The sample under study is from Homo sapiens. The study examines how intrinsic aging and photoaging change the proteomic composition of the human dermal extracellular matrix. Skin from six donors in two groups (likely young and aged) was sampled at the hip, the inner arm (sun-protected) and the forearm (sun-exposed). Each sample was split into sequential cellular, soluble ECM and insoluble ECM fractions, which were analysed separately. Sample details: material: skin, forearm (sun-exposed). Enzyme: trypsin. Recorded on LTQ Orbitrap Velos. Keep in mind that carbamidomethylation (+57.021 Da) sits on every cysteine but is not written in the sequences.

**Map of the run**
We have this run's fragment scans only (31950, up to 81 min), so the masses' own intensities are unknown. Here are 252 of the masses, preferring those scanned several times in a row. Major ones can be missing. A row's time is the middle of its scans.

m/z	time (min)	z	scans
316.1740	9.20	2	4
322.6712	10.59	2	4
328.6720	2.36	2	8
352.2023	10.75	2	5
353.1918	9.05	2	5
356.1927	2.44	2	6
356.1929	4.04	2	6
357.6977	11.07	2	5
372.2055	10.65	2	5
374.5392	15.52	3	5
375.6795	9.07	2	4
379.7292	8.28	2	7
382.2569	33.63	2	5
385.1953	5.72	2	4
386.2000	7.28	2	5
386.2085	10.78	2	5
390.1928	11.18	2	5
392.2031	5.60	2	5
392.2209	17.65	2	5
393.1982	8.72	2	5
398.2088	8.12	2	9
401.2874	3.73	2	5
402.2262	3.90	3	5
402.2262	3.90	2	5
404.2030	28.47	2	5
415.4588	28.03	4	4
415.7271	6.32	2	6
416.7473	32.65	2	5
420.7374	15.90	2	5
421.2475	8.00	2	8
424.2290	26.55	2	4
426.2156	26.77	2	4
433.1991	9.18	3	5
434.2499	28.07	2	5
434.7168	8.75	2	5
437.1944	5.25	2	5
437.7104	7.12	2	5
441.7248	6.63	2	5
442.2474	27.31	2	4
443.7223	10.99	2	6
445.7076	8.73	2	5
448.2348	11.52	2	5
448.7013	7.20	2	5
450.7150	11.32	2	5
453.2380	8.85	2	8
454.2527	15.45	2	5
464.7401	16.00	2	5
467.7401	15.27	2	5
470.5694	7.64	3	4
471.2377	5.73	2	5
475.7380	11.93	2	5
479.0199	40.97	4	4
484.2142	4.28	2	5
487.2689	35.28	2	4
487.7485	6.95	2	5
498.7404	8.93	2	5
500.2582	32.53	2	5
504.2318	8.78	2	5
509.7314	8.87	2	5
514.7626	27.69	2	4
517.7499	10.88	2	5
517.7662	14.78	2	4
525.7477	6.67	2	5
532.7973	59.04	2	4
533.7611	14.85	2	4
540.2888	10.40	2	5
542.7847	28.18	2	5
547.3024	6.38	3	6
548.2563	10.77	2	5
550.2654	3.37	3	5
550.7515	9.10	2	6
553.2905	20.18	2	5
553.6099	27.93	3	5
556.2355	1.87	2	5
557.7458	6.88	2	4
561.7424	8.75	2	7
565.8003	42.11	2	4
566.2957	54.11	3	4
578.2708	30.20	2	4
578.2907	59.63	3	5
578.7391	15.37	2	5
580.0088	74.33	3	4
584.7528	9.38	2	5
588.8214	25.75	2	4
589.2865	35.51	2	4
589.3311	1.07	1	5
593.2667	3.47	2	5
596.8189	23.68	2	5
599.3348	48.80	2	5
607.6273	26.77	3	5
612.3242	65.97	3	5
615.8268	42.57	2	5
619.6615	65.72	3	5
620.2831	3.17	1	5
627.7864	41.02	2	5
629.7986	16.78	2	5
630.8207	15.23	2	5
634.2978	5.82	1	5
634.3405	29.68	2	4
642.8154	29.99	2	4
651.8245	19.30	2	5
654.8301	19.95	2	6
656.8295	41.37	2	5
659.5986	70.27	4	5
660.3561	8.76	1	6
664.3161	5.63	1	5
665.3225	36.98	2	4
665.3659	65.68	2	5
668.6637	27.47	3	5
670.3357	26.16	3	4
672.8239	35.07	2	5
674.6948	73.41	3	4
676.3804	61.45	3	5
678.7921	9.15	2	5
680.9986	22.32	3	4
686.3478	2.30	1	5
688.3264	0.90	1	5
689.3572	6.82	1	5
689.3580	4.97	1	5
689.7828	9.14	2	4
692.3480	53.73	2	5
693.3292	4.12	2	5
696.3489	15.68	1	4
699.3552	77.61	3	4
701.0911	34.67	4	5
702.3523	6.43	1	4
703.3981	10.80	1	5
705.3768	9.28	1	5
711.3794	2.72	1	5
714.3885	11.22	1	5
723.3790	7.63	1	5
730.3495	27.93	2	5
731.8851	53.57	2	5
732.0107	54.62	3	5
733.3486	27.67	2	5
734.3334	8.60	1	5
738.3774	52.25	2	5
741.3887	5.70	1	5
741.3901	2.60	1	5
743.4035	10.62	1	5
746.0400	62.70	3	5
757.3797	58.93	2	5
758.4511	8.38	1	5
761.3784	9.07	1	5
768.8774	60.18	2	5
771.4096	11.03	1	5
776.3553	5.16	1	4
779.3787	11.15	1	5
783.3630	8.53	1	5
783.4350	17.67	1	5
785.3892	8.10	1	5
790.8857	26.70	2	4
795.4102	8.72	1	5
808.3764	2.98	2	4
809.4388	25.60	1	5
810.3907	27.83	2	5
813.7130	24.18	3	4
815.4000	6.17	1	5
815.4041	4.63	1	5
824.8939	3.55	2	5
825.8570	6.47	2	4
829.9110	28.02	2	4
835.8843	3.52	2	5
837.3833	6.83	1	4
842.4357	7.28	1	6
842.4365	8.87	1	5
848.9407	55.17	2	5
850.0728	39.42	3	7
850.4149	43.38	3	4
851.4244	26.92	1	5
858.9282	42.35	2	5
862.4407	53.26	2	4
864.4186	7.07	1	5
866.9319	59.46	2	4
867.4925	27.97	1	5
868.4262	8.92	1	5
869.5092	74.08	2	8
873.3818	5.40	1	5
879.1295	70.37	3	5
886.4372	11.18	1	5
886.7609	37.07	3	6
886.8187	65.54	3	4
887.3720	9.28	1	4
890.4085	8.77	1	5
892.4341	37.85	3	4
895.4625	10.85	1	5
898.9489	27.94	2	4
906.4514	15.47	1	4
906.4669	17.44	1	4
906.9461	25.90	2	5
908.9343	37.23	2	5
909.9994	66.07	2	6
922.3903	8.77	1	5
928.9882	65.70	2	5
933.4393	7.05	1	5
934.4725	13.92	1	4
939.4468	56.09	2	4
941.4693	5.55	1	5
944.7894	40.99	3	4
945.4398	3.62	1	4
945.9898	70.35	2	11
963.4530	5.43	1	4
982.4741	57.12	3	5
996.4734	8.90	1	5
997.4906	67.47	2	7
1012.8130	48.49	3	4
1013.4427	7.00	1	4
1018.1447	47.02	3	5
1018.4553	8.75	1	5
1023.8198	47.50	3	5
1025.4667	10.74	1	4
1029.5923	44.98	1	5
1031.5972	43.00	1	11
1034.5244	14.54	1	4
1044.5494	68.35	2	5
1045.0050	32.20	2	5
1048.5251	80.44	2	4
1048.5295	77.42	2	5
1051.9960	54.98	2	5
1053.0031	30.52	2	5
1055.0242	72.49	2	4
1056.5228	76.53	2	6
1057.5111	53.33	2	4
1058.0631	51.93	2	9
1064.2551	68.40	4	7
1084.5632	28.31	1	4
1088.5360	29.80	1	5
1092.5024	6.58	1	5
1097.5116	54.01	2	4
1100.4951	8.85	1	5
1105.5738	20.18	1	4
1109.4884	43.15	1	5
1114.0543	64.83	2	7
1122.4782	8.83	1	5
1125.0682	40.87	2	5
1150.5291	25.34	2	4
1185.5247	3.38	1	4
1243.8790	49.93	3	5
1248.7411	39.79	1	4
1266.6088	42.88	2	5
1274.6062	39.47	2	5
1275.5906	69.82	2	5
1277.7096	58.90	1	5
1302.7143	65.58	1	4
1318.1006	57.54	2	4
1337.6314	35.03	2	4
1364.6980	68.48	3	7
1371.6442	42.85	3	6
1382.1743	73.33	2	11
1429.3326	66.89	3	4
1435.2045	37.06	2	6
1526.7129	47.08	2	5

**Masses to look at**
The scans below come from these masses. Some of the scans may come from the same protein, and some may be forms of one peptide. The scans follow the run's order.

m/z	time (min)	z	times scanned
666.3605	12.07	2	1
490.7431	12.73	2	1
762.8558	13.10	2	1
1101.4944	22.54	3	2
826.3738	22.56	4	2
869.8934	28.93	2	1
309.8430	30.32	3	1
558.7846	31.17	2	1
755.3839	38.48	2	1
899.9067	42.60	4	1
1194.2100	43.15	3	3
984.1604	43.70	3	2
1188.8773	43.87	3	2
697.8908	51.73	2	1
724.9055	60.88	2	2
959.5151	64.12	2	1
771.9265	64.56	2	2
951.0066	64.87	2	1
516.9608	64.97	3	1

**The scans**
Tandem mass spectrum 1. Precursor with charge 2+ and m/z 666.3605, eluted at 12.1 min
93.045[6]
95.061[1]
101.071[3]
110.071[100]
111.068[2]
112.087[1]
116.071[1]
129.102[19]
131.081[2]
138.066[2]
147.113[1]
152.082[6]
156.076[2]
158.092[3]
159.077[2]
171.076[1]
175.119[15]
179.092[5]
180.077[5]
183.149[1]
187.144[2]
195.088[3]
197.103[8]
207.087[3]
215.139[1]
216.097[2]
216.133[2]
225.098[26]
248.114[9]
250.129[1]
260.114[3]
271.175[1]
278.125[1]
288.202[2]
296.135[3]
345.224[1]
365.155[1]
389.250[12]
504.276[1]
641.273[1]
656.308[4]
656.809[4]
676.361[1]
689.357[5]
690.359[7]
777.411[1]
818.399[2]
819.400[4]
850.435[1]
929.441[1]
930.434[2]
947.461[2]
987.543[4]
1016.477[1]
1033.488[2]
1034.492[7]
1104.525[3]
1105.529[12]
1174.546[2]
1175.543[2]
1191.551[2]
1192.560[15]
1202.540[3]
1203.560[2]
Top candidate: ESKPLTAQQTTK
Estimated confidence: likely
Protein: Fibronectin (FN1, P02751), if the peptide is right
Peak assignments:
101.07 imm. Q
129.10 y1-18
147.11 y1
676.36 y6
777.41 y7
987.54 y9
Probable co-eluting peptide: HSASQEGQDTIR (2+, m/z 664.81): y1 175.12, b2 225.10, y2 288.20, b3 296.14, y3 389.25, y4 504.28, y6 689.36, y7 818.40, y9 1033.49, y10 1104.53

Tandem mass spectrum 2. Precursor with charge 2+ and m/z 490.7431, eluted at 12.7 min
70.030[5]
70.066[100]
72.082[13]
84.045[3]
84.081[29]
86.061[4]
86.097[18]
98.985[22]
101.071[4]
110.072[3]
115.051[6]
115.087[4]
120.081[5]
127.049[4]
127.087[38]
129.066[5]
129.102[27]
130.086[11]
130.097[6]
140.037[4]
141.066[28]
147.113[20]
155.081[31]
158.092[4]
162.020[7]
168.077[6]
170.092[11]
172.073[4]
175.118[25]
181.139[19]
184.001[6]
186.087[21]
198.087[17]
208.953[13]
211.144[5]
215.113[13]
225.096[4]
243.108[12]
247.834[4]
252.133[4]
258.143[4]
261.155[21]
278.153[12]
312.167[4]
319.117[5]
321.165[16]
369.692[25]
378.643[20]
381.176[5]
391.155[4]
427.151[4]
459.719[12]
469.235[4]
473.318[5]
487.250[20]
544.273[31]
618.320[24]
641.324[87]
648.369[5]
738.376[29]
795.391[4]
Top candidate: GGAGPPGPEGGK
Estimated confidence: confident
Protein: Collagen alpha-1(III) chain (COL3A1, P02461)
Peak assignments:
70.07 imm. P
84.05 imm. E-18
84.08 imm. K-17
101.07 internal GA-28
115.05 b2
127.09 internal GP-28
129.07 internal GA
129.10 y1-18
130.09 y1-17
147.11 y1
155.08 internal GP
158.09 a3
168.08 b3-18
186.09 b3
215.11 a4
225.10 b4-18
243.11 b4
252.13 internal GPP
261.16 y3
321.17 y7^2
369.69 y8^2
381.18 internal PGPE
469.24 y5-18
487.25 y5
544.27 y6
641.32 y7
738.38 y8
795.39 y9

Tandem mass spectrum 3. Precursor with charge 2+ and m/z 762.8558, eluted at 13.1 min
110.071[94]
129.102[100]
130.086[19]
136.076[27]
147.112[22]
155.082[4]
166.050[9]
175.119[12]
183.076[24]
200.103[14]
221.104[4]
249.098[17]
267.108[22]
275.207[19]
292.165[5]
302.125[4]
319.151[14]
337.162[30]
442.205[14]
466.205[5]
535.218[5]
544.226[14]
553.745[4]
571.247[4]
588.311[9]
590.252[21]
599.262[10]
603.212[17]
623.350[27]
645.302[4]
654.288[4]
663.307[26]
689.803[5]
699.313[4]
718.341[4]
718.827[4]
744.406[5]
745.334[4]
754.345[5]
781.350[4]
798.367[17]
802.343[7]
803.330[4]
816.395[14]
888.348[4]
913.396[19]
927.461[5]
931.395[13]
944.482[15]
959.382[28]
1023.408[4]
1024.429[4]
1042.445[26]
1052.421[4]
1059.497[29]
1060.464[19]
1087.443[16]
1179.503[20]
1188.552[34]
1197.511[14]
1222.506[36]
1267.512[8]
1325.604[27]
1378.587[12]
Top candidate: AQHEDQVEQYKK with a sodium ion in place of a proton (+21.982 Da) (unlocalised)
Estimated confidence: probable
Protein: Prelamin-A/C (LMNA, P02545)
Peak assignments:
110.07 imm. H
129.10 y1-18
130.09 y1-17
136.08 imm. Y
147.11 y1
183.08 b2-17
200.10 b2
249.10 internal HE-18
267.11 internal HE
275.21 y2
292.17 internal YK
319.15 b3-18
337.16 b3
466.21 b4
535.22 b9-18^2
544.23 b9^2
603.21 b5
663.31 y10^2
689.80 b11^2
718.34 y11-18^2
718.83 y11-17^2
754.35 p-17^2
959.38 b8
1059.50 y8
1087.44 b9
1188.55 y9
1325.60 y10
1378.59 b11

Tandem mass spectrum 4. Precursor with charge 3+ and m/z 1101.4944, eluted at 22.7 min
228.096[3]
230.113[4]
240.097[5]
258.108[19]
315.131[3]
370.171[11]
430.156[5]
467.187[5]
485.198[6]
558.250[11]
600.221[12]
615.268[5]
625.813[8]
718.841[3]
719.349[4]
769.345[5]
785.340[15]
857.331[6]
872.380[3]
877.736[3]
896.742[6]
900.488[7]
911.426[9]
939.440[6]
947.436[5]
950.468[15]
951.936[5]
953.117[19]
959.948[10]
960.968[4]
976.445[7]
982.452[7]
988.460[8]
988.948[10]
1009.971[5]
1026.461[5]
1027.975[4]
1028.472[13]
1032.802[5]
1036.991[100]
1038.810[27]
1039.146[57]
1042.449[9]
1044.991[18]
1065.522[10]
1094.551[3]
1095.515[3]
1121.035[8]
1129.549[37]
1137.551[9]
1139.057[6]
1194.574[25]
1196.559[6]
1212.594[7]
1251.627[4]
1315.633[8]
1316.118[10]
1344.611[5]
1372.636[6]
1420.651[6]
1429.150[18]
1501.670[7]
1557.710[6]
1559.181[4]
Top candidate: GMP[+15.9949]GSP[+15.9949]GGP[+15.9949]GSDGKPGPP[+15.9949]GSQGESGRP[+15.9949]GPP[+15.9949]GPSGPR
Estimated confidence: unlikely
Protein: Collagen alpha-1(III) chain (COL3A1, P02461), if the peptide is right
Peak assignments:
228.10 internal P[+15.9949]GG
240.10 internal P[+15.9949]GS-18
258.11 internal P[+15.9949]GS
315.13 internal QGE
430.16 internal P[+15.9949]GSDG
485.20 internal P[+15.9949]GSP[+15.9949]GG
558.25 internal P[+15.9949]GSDGK
625.81 y13^2
718.84 y15^2
719.35 y15^2 13C
911.43 y19^2
950.47 y10
959.95 y20^2
988.46 y21^2
1027.98 y22-18^2
1028.47 y22-17^2
1036.99 y22^2
1038.81 y34^3
1039.15 y34^3 13C
1121.04 y24-17^2
1129.55 y24^2
1315.63 y28^2
1372.64 y30^2
1420.65 y31-17^2
1429.15 y31^2
1557.71 y34^2

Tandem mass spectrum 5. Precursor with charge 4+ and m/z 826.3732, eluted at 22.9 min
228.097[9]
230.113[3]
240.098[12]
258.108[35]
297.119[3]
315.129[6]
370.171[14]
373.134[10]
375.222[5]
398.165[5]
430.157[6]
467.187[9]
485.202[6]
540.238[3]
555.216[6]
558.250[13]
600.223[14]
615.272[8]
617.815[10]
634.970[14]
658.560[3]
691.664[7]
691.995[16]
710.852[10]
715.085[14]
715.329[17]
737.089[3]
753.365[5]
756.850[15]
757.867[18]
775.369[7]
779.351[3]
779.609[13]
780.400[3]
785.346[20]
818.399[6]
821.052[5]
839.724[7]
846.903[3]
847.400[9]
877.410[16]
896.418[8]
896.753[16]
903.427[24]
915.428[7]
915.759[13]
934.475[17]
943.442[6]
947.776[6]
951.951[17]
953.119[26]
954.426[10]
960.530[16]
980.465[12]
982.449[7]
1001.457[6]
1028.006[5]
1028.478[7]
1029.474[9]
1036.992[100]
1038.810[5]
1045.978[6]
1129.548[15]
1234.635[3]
Top candidate: GMP[+15.9949]GSP[+15.9949]GGP[+15.9949]GSDGKP[+15.9949]GPP[+15.9949]GSQGESGRPGPP[+15.9949]GPSGPR
Estimated confidence: unlikely
Protein: Collagen alpha-1(III) chain (COL3A1, P02461), if the peptide is right
Peak assignments:
228.10 internal P[+15.9949]GG
240.10 internal P[+15.9949]GS-18
258.11 internal P[+15.9949]GS
297.12 internal QGE-18
315.13 internal QGE
373.13 internal P[+15.9949]GSD
398.17 internal P[+15.9949]GGP[+15.9949]G
430.16 internal P[+15.9949]GSDG
485.20 internal P[+15.9949]GSP[+15.9949]GG
540.24 internal PP[+15.9949]GSQG
558.25 internal P[+15.9949]GSDGK
617.82 y13^2
634.97 y20^3
691.66 y22^3
692.00 y22^3 13C
710.85 y15^2
753.37 y24^3
780.40 y8
818.40 y17^2
839.72 y27^3
846.90 y18^2
877.41 y28^3
896.42 y29^3
896.75 y29^3 13C
903.43 y19^2
915.43 y30^3
915.76 y30^3 13C
934.48 y10
943.44 y20-17^2
951.95 y20^2
953.12 y31^3
980.47 y21^2
1028.48 y22-17^2
1036.99 y22^2
1038.81 y34^3
1129.55 y24^2
1234.64 y13

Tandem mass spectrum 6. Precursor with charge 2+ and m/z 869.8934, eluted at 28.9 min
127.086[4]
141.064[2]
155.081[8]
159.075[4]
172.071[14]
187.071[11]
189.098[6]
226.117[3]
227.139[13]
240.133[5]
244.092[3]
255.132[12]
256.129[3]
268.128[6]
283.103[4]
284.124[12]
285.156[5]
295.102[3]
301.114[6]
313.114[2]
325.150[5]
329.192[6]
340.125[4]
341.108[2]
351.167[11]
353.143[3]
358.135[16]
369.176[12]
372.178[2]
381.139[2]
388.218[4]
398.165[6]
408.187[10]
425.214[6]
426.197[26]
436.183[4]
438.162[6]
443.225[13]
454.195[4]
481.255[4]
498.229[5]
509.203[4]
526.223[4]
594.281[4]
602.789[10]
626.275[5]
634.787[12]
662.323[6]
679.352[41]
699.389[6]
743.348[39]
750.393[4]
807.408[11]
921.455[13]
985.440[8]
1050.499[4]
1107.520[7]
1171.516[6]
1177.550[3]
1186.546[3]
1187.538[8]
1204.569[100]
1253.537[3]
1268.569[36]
Top candidate: GENGLPGENGAP[+15.9949]GPM[+15.9949]GPR
Estimated confidence: unlikely
Alternative assignments: GENGLPGENGAP[+15.9949]GP[+15.9949]MGPR (unlikely)
These differ only in where the modification sits.
Protein: Collagen alpha-1(III) chain (COL3A1, P02461), if the peptide is right
Peak assignments, taking the likeliest candidate:
159.08 a2
187.07 b2
268.13 internal P[+15.9949]GP
283.10 b3-18
284.12 internal PGE
285.16 internal NGL
301.11 b3
329.19 y3
340.13 b4-18
341.11 b4-17
358.14 b4
398.17 internal PGEN
454.20 b5-17
526.22 internal PGENGA
602.79 y13-64^2
626.28 y13-17^2
634.79 y13^2
679.35 y7-64
743.35 y7
750.39 y8-64
807.41 y9-64
921.46 y10-64
1050.50 y11-64
1107.52 y12-64
1171.52 y12
1204.57 y13-64
1268.57 y13

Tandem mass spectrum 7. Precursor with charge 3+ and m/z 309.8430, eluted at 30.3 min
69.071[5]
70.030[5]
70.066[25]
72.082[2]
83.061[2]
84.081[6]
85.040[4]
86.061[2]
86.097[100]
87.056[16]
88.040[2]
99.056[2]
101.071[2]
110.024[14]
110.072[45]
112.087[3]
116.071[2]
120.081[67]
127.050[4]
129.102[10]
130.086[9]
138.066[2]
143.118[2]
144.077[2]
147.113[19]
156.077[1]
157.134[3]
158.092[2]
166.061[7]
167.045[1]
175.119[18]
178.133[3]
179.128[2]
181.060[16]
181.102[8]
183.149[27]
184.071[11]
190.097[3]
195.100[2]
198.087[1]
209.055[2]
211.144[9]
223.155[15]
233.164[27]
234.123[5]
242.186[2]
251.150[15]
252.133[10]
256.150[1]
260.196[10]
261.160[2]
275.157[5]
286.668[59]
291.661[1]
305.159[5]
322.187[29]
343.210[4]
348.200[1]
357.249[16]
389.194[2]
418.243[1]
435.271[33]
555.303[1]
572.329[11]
Top candidate: NGAIHIFR
Estimated confidence: confident
Protein: Periostin (POSTN, Q15063)
Peak assignments:
86.10 imm. L/I
87.06 a1
110.07 imm. H
112.09 imm. R-17
120.08 imm. F
144.08 a2
158.09 y1-17
175.12 y1
223.16 internal IH-28
233.16 internal IF-28
251.15 internal IH
261.16 internal IF
286.67 y4^2
305.16 y2-17
322.19 y2
343.21 y5^2
418.24 y3-17
435.27 y3
555.30 y4-17
572.33 y4

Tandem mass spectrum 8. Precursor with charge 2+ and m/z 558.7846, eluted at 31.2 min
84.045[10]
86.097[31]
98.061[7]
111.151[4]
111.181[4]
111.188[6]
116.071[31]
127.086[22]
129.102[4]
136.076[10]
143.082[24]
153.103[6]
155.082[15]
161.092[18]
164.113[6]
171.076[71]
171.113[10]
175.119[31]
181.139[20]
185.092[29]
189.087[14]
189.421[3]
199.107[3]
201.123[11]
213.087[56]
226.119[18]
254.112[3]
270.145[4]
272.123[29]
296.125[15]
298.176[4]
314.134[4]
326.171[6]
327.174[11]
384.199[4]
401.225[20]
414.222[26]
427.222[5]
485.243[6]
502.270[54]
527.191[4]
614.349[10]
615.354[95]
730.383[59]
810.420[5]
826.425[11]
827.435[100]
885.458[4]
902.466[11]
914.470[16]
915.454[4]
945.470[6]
Top candidate: STTPDITGYR[+6.0201]
Estimated confidence: confident
Protein: Fibronectin (FN1, P02751)
Peak assignments:
86.10 imm. L/I
136.08 imm. Y
161.09 a2
164.11 y1-17
171.08 b2-18
171.11 internal TP-28
181.14 y1
185.09 internal PD-28
189.09 b2
199.11 internal TP
213.09 internal PD
272.12 b3-18
296.13 internal TPD-18
314.13 internal TPD
326.17 internal PDI
327.17 y2-17
384.20 y3-17
401.23 y3
414.22 y7^2
427.22 internal TPDI
485.24 y4-17
502.27 y4
615.35 y5
730.38 y6
827.44 y7

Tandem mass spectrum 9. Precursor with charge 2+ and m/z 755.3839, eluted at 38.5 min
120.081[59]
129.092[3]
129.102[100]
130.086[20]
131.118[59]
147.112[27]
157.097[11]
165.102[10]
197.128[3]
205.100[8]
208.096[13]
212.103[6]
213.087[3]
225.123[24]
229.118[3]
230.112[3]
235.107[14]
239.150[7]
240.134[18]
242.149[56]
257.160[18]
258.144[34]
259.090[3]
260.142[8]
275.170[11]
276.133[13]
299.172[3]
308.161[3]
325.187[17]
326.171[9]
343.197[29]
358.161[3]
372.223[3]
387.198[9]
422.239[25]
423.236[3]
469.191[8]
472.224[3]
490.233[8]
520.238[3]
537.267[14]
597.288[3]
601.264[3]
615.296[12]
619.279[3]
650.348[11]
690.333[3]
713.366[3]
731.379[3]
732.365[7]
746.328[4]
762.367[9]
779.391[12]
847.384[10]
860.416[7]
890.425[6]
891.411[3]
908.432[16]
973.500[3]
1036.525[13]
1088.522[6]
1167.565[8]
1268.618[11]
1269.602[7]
Top candidate: LQTMKEELDFQK
Estimated confidence: confident
Protein: Prelamin-A/C (LMNA, P02545)
Peak assignments:
120.08 imm. F
129.10 y1-18
130.09 y1-17
147.11 y1
212.10 internal QT-18
225.12 b2-17
229.12 internal LD
230.11 internal QT
242.15 b2
257.16 y2-18
258.14 y2-17
259.09 internal EE
260.14 internal MK
275.17 y2
276.13 internal FQ
325.19 b3-18
326.17 b3-17
343.20 b3
358.16 internal ELD
422.24 y3
490.23 internal TMKE
520.24 y4-17
537.27 y4
650.35 y5
690.33 y11-17^2
713.37 b6-18
731.38 b6
762.37 y6-17
779.39 y6
860.42 b7
890.43 y7-18
891.41 y7-17
908.43 y7
973.50 b8
1036.53 y8
1088.52 b9
1167.57 y9
1268.62 y10

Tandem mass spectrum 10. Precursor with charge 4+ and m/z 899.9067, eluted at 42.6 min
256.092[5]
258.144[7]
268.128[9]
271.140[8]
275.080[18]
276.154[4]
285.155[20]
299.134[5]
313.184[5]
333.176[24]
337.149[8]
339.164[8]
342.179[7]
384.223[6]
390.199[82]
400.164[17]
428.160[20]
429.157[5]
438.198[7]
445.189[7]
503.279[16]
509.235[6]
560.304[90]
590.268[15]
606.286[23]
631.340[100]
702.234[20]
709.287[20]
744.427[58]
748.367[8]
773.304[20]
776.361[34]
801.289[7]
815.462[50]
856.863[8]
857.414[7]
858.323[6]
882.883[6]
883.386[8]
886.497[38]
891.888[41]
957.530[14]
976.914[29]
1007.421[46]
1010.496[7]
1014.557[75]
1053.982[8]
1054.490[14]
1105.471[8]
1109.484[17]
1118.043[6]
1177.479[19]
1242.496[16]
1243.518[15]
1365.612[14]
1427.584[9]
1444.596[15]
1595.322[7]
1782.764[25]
Top candidate: GSEGSPGHP[+15.9949]GQP[+15.9949]GPP[+15.9949]GP[+15.9949]PGAP[+15.9949]GPCCGGVGAAAIAGIGGEK
Estimated confidence: unlikely
Alternative assignments: GSEGSPGHP[+15.9949]GQP[+15.9949]GP[+15.9949]PGPP[+15.9949]GAP[+15.9949]GPCCGGVGAAAIAGIGGEK (unlikely)
These differ only in where the modification sits.
Protein: Collagen alpha-1(III) chain (COL3A1, P02461), if the peptide is right
Peak assignments, taking the likeliest candidate:
256.09 b3-18
258.14 y2-18
268.13 internal P[+15.9949]GP
271.14 internal GGVG
275.08 internal CGG
276.15 y2
285.16 internal GVGA
299.13 internal P[+15.9949]GQ
313.18 internal AIAG
333.18 y3
339.16 internal P[+15.9949]PGA
390.20 y4
428.16 internal P[+15.9949]GPC
438.20 internal P[+15.9949]GPP[+15.9949]G
503.28 y5
509.24 internal P[+15.9949]GP[+15.9949]PGA
560.30 y6
590.27 internal PGHP[+15.9949]GQ
631.34 y7
709.29 b8
744.43 y8
815.46 y9
882.88 b20-18^2
883.39 b20-18^2 13C
886.50 y10
891.89 b20^2
957.53 y11
976.91 b22^2
1007.42 b11
1014.56 y12
1105.47 b24^2
1177.48 b13
1242.50 b27^2
1427.58 b16-17
1444.60 b16
1782.76 b20

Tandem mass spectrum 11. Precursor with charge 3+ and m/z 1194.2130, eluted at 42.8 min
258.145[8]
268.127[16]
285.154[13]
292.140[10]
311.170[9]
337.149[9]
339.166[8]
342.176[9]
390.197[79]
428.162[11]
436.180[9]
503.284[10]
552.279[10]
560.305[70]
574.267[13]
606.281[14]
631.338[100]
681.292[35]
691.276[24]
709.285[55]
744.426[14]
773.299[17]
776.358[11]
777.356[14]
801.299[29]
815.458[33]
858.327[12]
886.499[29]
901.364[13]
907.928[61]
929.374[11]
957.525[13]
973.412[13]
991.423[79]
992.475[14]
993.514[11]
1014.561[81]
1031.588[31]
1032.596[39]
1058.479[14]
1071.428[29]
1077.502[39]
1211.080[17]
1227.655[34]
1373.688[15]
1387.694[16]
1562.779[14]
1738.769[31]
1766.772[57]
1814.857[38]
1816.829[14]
Top candidate: GSEGSPGHPGQP[+15.9949]GPP[+15.9949]GPP[+15.9949]GAP[+15.9949]GPCCGGVGAAAIAGIGGEK
Estimated confidence: unlikely
Protein: Collagen alpha-1(III) chain (COL3A1, P02461), if the peptide is right
Peak assignments:
258.15 y2-18
268.13 internal P[+15.9949]GP
285.15 internal GVGA
292.14 internal PGH
339.17 internal PP[+15.9949]GA
390.20 y4
428.16 internal P[+15.9949]GPC
503.28 y5
560.31 y6
631.34 y7
681.29 a8
691.28 b8-18
709.29 b8
744.43 y8
815.46 y9
886.50 y10
907.93 y20^2
957.53 y11
973.41 b11-18
991.42 b11
1014.56 y12
1227.66 y15
1387.69 y16
1738.77 a20
1766.77 b20
1814.86 y20

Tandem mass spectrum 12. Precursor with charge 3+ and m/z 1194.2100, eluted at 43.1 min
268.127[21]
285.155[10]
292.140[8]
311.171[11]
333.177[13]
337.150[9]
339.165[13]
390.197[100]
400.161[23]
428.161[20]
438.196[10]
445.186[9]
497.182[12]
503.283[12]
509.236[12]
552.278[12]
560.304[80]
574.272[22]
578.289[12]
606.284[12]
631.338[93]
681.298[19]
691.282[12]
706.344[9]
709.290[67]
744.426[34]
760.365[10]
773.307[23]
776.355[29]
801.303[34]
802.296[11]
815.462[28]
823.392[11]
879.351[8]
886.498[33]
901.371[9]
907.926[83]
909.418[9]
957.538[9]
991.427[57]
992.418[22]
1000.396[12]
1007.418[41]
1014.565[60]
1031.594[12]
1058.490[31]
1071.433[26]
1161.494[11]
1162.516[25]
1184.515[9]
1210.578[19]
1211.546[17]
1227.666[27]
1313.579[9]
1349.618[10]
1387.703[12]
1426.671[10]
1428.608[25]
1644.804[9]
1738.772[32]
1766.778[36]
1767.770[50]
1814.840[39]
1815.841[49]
Top candidate: GSEGSPGHP[+15.9949]GQPGPP[+15.9949]GP[+15.9949]PGAP[+15.9949]GPCCGGVGAAAIAGIGGEK
Estimated confidence: unlikely
Alternative assignments: GSEGSPGHP[+15.9949]GQPGP[+15.9949]PGPP[+15.9949]GAP[+15.9949]GPCCGGVGAAAIAGIGGEK (unlikely)
These differ only in where the modification sits.
Protein: Collagen alpha-1(III) chain (COL3A1, P02461), if the peptide is right
Peak assignments, taking the likeliest candidate:
268.13 internal GPP[+15.9949]
285.16 internal GVGA
292.14 internal PGH
333.18 y3
339.17 internal P[+15.9949]PGA
390.20 y4
428.16 internal P[+15.9949]GPC
438.20 internal P[+15.9949]GP[+15.9949]PG
503.28 y5
509.24 internal P[+15.9949]GP[+15.9949]PGA
560.30 y6
631.34 y7
681.30 a8
691.28 b8-18
709.29 b8
744.43 y8
815.46 y9
879.35 b10
886.50 y10
907.93 y20^2
957.54 y11
1007.42 b11
1014.57 y12
1161.49 b13
1210.58 y27^2
1227.67 y15
1387.70 y16
1428.61 b16
1644.80 y18
1738.77 a20
1766.78 b20
1767.77 b20 13C
1814.84 y20
1815.84 y20 13C

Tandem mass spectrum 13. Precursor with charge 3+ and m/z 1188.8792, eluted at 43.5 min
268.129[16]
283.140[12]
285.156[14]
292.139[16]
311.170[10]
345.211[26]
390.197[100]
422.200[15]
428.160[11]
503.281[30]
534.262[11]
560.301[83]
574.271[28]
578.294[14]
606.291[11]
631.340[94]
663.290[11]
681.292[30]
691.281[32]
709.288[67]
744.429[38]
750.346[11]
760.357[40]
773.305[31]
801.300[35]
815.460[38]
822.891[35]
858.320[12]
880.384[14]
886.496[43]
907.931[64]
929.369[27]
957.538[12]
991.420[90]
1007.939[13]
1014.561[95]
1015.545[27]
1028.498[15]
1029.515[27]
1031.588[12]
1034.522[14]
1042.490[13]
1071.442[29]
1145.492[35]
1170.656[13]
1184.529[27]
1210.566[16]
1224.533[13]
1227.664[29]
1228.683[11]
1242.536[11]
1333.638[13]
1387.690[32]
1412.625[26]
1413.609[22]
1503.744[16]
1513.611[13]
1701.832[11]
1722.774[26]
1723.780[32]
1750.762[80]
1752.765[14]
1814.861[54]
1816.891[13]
Top candidate: GSEGSPGHPGQPGPP[+15.9949]GPP[+15.9949]GAP[+15.9949]GPCCGGVGAAAIAGIGGEK
Estimated confidence: likely
Protein: Collagen alpha-1(III) chain (COL3A1, P02461), if the peptide is right
Peak assignments:
268.13 internal GPP[+15.9949]
283.14 internal PGQ
285.16 internal GVGA
292.14 internal PGH
390.20 y4
422.20 internal PGPP[+15.9949]G
428.16 internal P[+15.9949]GPC
503.28 y5
534.26 internal PGQPGP
560.30 y6
574.27 internal PGHPGQ
631.34 y7
681.29 a8
691.28 b8-18
709.29 b8
744.43 y8
815.46 y9
822.89 y18^2
886.50 y10
907.93 y20^2
957.54 y11
991.42 b11
1014.56 y12
1028.50 y23^2
1071.44 b12-17
1145.49 b13
1170.66 y14
1210.57 y27^2
1224.53 b14-18
1227.66 y15
1242.54 b14
1387.69 y16
1412.63 b16
1701.83 y19
1722.77 a20
1723.78 a20 13C
1750.76 b20
1814.86 y20

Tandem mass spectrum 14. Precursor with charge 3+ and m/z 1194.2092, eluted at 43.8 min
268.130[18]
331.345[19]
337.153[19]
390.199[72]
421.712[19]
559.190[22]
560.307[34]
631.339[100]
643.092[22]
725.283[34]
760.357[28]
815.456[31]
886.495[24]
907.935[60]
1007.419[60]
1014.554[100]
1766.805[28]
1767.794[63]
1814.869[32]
Top candidate: GSEGSP[+15.9949]GHPGQP[+15.9949]GPPGPP[+15.9949]GAP[+15.9949]GPCCGGVGAAAIAGIGGEK
Estimated confidence: unlikely
Alternative assignments: GSEGSP[+15.9949]GHPGQP[+15.9949]GPP[+15.9949]GPPGAP[+15.9949]GPCCGGVGAAAIAGIGGEK (unlikely)
These differ only in where the modification sits.
Protein: Collagen alpha-1(III) chain (COL3A1, P02461), if the peptide is right
Peak assignments, taking the likeliest candidate:
268.13 internal P[+15.9949]GP
390.20 y4
560.31 y6
631.34 y7
725.28 b8
815.46 y9
886.50 y10
907.94 y20^2
1007.42 b11
1014.55 y12
1766.81 b20
1814.87 y20

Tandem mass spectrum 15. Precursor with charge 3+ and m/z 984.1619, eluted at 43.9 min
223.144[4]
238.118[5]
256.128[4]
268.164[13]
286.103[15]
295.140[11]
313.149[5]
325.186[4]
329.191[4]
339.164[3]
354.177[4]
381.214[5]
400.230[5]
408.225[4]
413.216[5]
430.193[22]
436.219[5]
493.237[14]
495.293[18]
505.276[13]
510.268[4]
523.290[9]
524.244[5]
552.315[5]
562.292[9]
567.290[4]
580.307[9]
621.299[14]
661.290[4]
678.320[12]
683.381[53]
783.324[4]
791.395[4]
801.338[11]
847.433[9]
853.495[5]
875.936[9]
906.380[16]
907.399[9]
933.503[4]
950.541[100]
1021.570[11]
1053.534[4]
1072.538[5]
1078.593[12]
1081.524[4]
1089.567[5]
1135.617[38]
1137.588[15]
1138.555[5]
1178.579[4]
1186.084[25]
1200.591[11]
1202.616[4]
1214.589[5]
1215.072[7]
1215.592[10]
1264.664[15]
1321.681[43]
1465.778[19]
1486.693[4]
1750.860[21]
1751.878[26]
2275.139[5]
Top candidate: unknown

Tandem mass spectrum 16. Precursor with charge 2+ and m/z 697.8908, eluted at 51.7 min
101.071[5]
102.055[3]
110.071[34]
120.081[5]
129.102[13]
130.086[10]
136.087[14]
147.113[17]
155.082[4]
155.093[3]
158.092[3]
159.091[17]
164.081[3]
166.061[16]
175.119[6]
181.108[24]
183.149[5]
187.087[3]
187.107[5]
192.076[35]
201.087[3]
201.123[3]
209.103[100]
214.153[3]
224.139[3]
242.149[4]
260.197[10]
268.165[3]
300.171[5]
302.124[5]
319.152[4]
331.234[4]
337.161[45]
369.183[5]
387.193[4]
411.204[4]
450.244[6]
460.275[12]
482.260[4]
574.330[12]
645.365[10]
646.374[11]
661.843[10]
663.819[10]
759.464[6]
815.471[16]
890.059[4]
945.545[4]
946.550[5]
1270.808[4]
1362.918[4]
Top candidate: AHQLWLSVEALK
Estimated confidence: confident
Protein: MICOS complex subunit MIC60 (IMMT, Q16891)
Peak assignments:
101.07 imm. Q
102.06 imm. E
110.07 imm. H
129.10 y1-18
130.09 y1-17
147.11 y1
159.09 imm. W
181.11 a2
187.11 internal SV
201.09 internal EA
201.12 internal LS
209.10 b2
214.15 internal QL-28
242.15 internal QL
260.20 y2
300.17 internal LW
319.15 b3-18
331.23 y3
337.16 b3
450.24 b4
460.28 y4
646.37 y6
759.46 y7
945.55 y8
946.55 y8 13C

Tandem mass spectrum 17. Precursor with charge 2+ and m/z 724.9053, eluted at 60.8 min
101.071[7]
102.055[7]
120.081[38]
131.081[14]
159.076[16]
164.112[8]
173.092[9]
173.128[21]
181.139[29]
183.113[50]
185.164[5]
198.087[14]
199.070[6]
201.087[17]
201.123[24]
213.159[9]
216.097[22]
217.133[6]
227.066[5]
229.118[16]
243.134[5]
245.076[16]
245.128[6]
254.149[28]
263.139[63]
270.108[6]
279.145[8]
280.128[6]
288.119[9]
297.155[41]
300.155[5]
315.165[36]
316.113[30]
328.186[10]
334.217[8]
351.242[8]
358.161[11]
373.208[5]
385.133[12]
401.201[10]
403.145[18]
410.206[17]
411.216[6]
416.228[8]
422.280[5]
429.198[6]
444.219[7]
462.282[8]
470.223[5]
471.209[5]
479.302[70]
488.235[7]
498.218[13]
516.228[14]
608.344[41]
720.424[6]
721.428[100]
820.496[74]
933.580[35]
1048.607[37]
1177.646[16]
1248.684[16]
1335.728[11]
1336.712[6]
Top candidate: LSAEDLVLEGAGLR[+6.0201]
Estimated confidence: confident
Protein: Laminin subunit gamma-1 (LAMC1, P11047)
Peak assignments:
102.06 imm. E
131.08 internal SA-28
159.08 internal SA
164.11 y1-17
173.09 internal AE-28
173.13 a2
181.14 y1
183.11 b2-18
185.16 internal LV-28
201.09 internal AE
201.12 b2
213.16 internal LV
227.07 internal ED-18
229.12 internal DL
243.13 internal LE
245.08 internal ED
254.15 b3-18
270.11 internal SAE-18
288.12 internal SAE
300.16 internal LEG
316.11 internal AED
328.19 internal DLV
334.22 y3-17
351.24 y3
358.16 internal EDL
373.21 a4
401.20 b4
403.15 internal SAED
422.28 y4
429.20 internal AEDL
479.30 y5
488.24 a5
498.22 b5-18
516.23 b5
608.34 y6
721.43 y7
820.50 y8
933.58 y9
1048.61 y10
1177.65 y11
1248.68 y12
1335.73 y13

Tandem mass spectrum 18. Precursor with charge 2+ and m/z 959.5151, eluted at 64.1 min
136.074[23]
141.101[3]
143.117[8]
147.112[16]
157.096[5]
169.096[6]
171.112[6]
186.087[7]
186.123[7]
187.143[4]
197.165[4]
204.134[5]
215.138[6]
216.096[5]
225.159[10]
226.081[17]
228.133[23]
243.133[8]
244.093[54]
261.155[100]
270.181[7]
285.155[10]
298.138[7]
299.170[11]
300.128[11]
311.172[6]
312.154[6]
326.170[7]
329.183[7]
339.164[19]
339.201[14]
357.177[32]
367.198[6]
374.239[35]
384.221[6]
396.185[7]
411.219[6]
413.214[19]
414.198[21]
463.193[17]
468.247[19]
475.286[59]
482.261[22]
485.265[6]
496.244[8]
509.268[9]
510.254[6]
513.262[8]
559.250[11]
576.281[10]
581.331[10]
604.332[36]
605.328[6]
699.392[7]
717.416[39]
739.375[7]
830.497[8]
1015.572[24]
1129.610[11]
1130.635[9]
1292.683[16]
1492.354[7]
Top candidate: VGLNELYNGQILETIGGK
Estimated confidence: confident
Protein: Periostin (POSTN, Q15063)
Peak assignments:
136.07 imm. Y
143.12 internal GL-28
147.11 y1
157.10 b2
171.11 internal GL
186.09 internal GQ
186.12 y2-18
187.14 internal TI-28
204.13 y2
215.14 internal TI
216.10 internal NE-28
226.08 internal NE-18
228.13 internal LN
243.13 internal EL
244.09 internal NE
261.16 y3
270.18 b3
285.16 internal GLN
299.17 internal GQI
300.13 internal NGQ
329.18 internal TIGG
339.16 internal LNE-18
357.18 internal LNE
367.20 b4-17
374.24 y4
384.22 b4
413.21 internal NGQI
414.20 internal GLNE
463.19 internal YNGQ
475.29 y5
496.24 b5-17
513.26 b5
604.33 y6
699.39 y7-18
717.42 y7
830.50 y8
1015.57 y10
1129.61 y11
1292.68 y12

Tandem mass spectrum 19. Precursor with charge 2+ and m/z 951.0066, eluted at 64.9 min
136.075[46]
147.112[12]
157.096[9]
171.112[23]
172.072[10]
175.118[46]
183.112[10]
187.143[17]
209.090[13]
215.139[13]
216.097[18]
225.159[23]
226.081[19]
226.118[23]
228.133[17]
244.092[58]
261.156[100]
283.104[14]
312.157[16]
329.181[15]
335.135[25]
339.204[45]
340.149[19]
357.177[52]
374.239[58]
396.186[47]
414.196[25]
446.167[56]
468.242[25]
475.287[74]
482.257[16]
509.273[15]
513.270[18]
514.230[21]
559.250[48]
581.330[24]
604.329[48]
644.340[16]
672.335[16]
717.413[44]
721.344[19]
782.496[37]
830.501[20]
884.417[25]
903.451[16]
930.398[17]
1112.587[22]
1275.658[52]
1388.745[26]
Top candidate: VGLNELYN[-17.0265]GQILETIGGK
Estimated confidence: possible
Alternative assignments: VGLNELYNGQ[-17.0265]ILETIGGK (unlikely)
These differ only in where the modification sits.
Protein: Periostin (POSTN, Q15063), if the peptide is right
Peak assignments, taking the likeliest candidate:
136.08 imm. Y
147.11 y1
157.10 b2
228.13 internal IGG
261.16 y3
283.10 internal N[-17.0265]GQ
329.18 internal TIGG
357.18 internal LNE
374.24 y4
396.19 internal N[-17.0265]GQI
414.20 internal GLNE
446.17 internal YN[-17.0265]GQ
475.29 y5
513.27 b5
604.33 y6
717.41 y7
830.50 y8
1112.59 y11
1275.66 y12
1388.75 y13

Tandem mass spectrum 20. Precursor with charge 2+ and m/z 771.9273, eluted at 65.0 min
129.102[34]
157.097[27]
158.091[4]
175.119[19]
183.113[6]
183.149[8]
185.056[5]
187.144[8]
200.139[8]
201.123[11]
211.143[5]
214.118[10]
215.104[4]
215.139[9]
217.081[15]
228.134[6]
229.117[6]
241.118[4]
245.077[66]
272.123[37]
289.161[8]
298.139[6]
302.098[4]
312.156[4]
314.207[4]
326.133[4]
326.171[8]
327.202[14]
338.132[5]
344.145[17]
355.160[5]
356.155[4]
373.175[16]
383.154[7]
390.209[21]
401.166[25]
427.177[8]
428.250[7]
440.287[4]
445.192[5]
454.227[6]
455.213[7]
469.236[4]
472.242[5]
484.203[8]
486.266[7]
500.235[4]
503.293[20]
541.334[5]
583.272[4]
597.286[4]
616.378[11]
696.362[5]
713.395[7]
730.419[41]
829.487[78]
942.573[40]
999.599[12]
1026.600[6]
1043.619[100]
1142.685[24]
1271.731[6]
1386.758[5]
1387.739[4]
Top candidate: GVDEVTIVNILTNR
Estimated confidence: confident
Protein: Annexin A2 (ANXA2, P07355)
Peak assignments:
129.10 a2
157.10 b2
158.09 y1-17
175.12 y1
183.11 internal VT-18
187.14 internal TI-28
200.14 internal NI-28
201.12 internal VT
214.12 internal VN
215.10 internal VD
215.14 internal TI
217.08 internal DE-28
228.13 internal NI
229.12 internal EV
245.08 internal DE
272.12 b3
289.16 y2
314.21 internal VTI
326.13 internal VDE-18
327.20 internal IVN
344.15 internal VDE
383.15 b4-18
390.21 y3
401.17 b4
428.25 internal TIVN
440.29 internal IVNI
445.19 internal DEVT
472.24 a5
486.27 y4-17
500.24 b5
503.29 y4
583.27 b6-18
616.38 y5
696.36 b7-18
713.40 y6-17
730.42 y6
829.49 y7
942.57 y8
1026.60 y9-17
1043.62 y9
1142.69 y10
1271.73 y11
1386.76 y12

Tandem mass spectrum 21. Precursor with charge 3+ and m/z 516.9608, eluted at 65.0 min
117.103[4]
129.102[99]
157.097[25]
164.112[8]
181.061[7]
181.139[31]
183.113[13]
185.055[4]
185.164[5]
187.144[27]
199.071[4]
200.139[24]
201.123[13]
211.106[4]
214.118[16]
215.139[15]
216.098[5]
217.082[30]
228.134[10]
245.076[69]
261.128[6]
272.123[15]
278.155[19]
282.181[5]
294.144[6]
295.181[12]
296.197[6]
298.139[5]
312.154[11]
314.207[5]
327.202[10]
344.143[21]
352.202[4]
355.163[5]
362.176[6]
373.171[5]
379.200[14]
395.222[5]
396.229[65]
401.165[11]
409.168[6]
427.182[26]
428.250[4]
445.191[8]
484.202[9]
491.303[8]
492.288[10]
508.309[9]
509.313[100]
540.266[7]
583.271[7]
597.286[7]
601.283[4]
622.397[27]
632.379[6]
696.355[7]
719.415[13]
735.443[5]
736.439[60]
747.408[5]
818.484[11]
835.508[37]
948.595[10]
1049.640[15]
Against scan 20, the neutral mass is about 6.02 Da heavier. Recurring here: scan 20's b2, b3 and b4. Shifted by that mass: scan 20's y1 to 181.14, y2 to 295.18, y3 to 396.23, y4 to 509.31, y5 to 622.40.
Top candidate: GVDEVTIVNILTNR[+6.0201]
Estimated confidence: confident
Protein: Annexin A2 (ANXA2, P07355)
Peak assignments:
129.10 a2
157.10 b2
164.11 y1-17
181.14 y1
183.11 internal VT-18
187.14 internal TI-28
200.14 internal NI-28
201.12 internal VT
214.12 internal VN
215.14 internal TI
216.10 internal TN
217.08 internal DE-28
228.13 internal NI
245.08 internal DE
272.12 b3
278.16 y2-17
295.18 y2
296.20 internal VTI-18
314.21 internal VTI
327.20 internal IVN
344.14 internal VDE
373.17 a4
379.20 y3-17
396.23 y3
401.17 b4
428.25 internal TIVN
445.19 internal DEVT
491.30 y4-18
492.29 y4-17
509.31 y4
583.27 b6-18
601.28 b6
622.40 y5
696.36 b7-18
719.42 y6-17
736.44 y6
818.48 y7-17
835.51 y7
948.60 y8
1049.64 y9

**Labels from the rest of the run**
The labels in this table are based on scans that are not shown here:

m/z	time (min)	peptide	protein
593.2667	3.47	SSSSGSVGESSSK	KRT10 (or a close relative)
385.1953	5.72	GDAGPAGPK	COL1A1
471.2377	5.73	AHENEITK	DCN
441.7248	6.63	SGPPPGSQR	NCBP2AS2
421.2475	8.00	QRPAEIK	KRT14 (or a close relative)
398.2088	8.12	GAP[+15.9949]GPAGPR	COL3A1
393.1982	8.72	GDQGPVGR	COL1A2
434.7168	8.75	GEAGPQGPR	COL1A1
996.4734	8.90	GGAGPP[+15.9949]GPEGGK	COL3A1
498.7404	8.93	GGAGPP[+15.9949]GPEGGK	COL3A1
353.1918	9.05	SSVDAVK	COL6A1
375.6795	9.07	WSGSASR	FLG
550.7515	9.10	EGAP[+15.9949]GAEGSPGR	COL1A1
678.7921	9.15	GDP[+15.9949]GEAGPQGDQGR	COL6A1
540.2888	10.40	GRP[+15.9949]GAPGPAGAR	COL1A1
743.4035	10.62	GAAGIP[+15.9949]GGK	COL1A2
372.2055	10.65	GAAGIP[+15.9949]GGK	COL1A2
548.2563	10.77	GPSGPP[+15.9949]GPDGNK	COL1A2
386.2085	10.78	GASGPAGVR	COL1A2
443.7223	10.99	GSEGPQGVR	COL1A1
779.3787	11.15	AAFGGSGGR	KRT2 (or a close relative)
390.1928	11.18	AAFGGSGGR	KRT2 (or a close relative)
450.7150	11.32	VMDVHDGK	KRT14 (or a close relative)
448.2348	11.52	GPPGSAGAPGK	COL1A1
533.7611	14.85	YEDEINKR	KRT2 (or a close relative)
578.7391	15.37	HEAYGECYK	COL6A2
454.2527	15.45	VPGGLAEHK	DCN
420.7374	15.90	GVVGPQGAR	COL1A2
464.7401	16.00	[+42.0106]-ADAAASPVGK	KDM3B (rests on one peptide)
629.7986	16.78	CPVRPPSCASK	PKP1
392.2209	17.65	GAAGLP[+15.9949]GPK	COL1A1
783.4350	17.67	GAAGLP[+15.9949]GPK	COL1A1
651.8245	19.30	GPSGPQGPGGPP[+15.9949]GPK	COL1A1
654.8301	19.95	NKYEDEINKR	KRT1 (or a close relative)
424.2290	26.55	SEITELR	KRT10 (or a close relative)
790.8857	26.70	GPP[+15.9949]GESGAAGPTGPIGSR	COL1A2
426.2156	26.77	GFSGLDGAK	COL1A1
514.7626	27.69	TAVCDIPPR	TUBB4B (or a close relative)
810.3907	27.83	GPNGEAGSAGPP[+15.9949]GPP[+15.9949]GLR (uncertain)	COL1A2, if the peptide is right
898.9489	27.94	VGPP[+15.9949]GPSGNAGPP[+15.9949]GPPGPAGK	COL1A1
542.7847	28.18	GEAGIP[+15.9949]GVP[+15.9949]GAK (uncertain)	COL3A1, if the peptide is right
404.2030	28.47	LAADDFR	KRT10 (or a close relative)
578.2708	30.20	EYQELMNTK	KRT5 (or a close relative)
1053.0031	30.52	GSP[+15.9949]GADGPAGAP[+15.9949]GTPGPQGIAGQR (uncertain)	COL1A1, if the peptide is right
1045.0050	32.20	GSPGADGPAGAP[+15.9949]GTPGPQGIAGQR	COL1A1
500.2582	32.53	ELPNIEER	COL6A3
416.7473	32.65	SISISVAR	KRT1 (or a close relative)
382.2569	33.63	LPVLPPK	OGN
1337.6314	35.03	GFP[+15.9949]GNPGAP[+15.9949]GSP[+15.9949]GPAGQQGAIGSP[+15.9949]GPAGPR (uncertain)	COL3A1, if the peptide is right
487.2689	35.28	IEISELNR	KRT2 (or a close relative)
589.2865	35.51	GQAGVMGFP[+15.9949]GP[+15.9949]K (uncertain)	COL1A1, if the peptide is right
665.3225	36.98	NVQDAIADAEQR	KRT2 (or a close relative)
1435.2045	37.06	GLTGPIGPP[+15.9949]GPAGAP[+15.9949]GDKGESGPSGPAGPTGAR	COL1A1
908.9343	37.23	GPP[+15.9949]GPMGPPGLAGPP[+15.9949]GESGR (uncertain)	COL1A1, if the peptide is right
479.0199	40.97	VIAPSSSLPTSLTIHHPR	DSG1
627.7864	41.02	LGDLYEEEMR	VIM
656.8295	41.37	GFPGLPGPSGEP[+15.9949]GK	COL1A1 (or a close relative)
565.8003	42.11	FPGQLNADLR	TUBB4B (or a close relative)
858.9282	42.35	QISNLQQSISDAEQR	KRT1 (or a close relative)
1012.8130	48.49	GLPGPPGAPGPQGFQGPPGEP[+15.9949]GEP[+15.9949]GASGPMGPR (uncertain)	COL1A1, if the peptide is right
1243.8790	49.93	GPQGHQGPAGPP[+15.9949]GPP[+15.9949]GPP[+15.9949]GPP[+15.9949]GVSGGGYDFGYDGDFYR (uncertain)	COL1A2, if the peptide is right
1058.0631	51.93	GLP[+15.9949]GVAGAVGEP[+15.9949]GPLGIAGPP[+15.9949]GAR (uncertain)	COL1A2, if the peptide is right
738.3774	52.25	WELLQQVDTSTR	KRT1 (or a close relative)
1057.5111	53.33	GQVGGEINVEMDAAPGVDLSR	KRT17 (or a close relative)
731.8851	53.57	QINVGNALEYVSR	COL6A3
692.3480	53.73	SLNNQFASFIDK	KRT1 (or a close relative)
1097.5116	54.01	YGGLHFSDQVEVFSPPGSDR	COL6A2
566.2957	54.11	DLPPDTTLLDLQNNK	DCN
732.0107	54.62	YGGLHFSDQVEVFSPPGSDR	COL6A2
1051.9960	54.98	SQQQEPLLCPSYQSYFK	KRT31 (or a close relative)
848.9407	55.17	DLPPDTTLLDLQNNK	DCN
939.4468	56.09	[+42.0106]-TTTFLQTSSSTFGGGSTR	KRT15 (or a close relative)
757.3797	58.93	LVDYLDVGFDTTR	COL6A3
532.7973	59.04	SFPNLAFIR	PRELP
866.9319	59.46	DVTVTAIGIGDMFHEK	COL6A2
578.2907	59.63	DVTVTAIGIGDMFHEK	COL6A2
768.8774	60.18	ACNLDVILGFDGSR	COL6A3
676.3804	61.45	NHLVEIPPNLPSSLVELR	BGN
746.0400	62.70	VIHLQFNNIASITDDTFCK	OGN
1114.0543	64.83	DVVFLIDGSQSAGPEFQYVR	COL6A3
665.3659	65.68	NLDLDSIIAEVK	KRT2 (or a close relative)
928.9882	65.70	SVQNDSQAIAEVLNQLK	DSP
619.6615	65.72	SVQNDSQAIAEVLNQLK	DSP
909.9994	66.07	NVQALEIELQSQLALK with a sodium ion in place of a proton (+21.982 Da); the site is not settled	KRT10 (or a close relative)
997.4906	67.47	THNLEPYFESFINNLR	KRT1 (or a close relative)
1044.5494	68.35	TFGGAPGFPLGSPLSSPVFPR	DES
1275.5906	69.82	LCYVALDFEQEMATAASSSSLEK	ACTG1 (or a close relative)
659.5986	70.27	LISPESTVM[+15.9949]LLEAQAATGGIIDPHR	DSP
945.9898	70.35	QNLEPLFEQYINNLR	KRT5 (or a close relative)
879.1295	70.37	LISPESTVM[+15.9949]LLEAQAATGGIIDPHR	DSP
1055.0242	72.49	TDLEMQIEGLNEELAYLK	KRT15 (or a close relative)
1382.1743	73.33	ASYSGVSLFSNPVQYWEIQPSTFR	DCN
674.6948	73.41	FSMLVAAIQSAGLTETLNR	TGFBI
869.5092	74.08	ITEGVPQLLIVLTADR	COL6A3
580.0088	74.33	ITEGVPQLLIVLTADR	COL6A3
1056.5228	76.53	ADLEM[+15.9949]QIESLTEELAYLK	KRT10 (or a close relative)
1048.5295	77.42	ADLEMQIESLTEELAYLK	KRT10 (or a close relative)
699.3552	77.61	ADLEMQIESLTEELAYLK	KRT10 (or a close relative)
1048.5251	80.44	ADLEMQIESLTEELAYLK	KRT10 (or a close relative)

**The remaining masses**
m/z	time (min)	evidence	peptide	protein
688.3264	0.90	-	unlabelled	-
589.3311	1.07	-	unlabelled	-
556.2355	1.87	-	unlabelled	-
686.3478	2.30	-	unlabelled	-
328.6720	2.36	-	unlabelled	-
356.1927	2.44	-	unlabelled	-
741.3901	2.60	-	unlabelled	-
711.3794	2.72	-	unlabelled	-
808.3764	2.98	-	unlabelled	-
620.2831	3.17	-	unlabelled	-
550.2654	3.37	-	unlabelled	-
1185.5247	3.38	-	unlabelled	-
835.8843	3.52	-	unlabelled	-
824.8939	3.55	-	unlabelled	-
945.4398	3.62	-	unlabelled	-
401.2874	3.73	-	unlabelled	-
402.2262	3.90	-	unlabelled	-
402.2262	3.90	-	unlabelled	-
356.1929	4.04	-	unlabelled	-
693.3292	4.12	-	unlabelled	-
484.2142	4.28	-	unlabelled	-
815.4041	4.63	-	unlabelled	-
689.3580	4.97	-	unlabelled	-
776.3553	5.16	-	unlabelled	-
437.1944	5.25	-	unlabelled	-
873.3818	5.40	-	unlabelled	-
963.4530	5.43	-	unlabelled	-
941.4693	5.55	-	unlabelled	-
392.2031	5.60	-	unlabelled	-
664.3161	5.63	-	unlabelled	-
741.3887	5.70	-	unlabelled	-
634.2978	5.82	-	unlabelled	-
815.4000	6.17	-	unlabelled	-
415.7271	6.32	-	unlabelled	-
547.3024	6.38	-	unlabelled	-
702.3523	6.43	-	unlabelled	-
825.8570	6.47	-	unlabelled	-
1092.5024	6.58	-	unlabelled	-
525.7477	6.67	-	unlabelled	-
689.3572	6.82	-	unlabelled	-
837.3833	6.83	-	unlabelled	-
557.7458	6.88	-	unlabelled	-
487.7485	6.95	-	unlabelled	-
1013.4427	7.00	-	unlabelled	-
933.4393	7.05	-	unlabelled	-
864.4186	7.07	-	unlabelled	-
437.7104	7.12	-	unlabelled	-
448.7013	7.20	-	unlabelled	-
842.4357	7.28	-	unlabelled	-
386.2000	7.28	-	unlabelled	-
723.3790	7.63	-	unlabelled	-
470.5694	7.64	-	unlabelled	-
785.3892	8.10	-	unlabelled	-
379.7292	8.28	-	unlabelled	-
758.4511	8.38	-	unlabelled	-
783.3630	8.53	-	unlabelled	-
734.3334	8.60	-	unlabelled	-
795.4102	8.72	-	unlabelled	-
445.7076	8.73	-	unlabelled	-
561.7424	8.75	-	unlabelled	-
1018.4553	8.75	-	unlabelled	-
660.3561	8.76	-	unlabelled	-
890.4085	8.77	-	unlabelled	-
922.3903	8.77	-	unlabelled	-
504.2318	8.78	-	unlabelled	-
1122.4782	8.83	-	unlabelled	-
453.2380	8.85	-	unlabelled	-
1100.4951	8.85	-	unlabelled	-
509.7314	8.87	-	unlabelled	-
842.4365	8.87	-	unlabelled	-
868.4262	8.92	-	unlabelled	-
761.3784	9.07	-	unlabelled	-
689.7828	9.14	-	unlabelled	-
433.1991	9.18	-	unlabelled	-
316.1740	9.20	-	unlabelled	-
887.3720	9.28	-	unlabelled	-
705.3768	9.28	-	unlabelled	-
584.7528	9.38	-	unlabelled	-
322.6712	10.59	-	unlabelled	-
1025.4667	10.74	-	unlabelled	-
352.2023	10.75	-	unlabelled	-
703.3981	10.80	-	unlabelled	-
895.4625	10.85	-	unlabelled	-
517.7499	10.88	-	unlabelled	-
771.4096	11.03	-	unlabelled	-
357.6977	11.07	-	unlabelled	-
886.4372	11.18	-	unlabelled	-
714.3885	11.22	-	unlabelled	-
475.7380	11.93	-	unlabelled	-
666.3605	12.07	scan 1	ESKPLTAQQTTK (uncertain)	FN1, if the peptide is right
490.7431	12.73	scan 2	GGAGPPGPEGGK	COL3A1
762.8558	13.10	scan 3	AQHEDQVEQYKK and a sodium ion in place of a proton (+21.982 Da), position not fixed by the fragments	LMNA
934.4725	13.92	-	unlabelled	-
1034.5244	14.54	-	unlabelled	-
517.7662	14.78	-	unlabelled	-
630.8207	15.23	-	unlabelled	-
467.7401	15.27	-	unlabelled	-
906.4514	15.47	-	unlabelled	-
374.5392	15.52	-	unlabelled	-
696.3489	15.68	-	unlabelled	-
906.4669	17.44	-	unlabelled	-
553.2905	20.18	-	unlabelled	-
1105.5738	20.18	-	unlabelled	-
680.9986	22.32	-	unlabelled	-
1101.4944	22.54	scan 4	GMP[+15.9949]GSP[+15.9949]GGP[+15.9949]GSDGKPGPP[+15.9949]GSQGESGRP[+15.9949]GPP[+15.9949]GPSGPR (only a guess)	COL3A1, if the peptide is right
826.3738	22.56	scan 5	GMP[+15.9949]GSP[+15.9949]GGP[+15.9949]GSDGKP[+15.9949]GPP[+15.9949]GSQGESGRPGPP[+15.9949]GPSGPR (only a guess)	COL3A1, if the peptide is right
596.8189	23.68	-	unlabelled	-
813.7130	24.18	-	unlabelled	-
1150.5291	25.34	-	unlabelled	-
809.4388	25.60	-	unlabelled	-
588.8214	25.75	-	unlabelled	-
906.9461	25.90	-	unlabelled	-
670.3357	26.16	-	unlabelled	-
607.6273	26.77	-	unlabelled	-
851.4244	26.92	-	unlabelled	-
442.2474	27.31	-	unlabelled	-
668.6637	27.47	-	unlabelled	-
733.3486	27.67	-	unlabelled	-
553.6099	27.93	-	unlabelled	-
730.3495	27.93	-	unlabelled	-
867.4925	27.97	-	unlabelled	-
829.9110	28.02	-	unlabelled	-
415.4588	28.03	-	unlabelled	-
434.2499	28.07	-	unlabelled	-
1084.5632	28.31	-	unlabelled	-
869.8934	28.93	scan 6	GENGLPGENGAP[+15.9949]GPM[+15.9949]GPR (only a guess)	COL3A1, if the peptide is right
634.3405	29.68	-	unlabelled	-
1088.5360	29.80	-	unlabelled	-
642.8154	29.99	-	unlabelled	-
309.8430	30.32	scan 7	NGAIHIFR	POSTN
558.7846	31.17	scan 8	STTPDITGYR[+6.0201]	FN1
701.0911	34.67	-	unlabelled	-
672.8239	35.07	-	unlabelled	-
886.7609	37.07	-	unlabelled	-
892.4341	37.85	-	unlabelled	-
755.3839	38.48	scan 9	LQTMKEELDFQK	LMNA
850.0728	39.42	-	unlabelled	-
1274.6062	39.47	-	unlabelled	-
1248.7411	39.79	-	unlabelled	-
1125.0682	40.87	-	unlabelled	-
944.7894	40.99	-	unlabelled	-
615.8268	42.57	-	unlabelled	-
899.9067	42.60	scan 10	GSEGSPGHP[+15.9949]GQP[+15.9949]GPP[+15.9949]GP[+15.9949]PGAP[+15.9949]GPCCGGVGAAAIAGIGGEK (only a guess)	COL3A1, if the peptide is right
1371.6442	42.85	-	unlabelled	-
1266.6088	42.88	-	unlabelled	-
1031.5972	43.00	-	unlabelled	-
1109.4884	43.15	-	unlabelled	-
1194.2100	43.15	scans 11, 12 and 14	GSEGSPGHPGQP[+15.9949]GPP[+15.9949]GPP[+15.9949]GAP[+15.9949]GPCCGGVGAAAIAGIGGEK (only a guess)	COL3A1, if the peptide is right
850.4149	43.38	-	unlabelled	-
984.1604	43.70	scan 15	unlabelled	-
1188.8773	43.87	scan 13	GSEGSPGHPGQPGPP[+15.9949]GPP[+15.9949]GAP[+15.9949]GPCCGGVGAAAIAGIGGEK (uncertain)	COL3A1, if the peptide is right
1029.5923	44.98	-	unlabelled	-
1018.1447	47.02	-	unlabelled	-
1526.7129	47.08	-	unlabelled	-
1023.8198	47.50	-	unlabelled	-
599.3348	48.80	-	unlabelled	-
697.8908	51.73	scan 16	AHQLWLSVEALK	IMMT
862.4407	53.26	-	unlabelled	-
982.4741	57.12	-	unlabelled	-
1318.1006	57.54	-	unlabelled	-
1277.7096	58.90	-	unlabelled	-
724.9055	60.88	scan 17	LSAEDLVLEGAGLR[+6.0201]	LAMC1
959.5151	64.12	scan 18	VGLNELYNGQILETIGGK	POSTN
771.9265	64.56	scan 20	GVDEVTIVNILTNR	ANXA2
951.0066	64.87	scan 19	VGLNELYN[-17.0265]GQILETIGGK (only a guess)	POSTN, if the peptide is right
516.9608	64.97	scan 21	GVDEVTIVNILTNR[+6.0201]	ANXA2
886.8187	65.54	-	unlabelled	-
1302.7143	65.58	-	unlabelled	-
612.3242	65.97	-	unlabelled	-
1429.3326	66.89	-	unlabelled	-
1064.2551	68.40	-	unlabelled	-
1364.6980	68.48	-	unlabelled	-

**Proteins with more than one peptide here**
- Scans 3 and 9: 2 peptides of Prelamin-A/C (LMNA, P02545). These scans cover residues 197-208 and 250-261 of its 664 residues.
- Scans 7 and 18: 2 peptides of Periostin (POSTN, Q15063). These scans cover residues 438-455 and 482-489 of its 836 residues. Scan 19 may belong here too.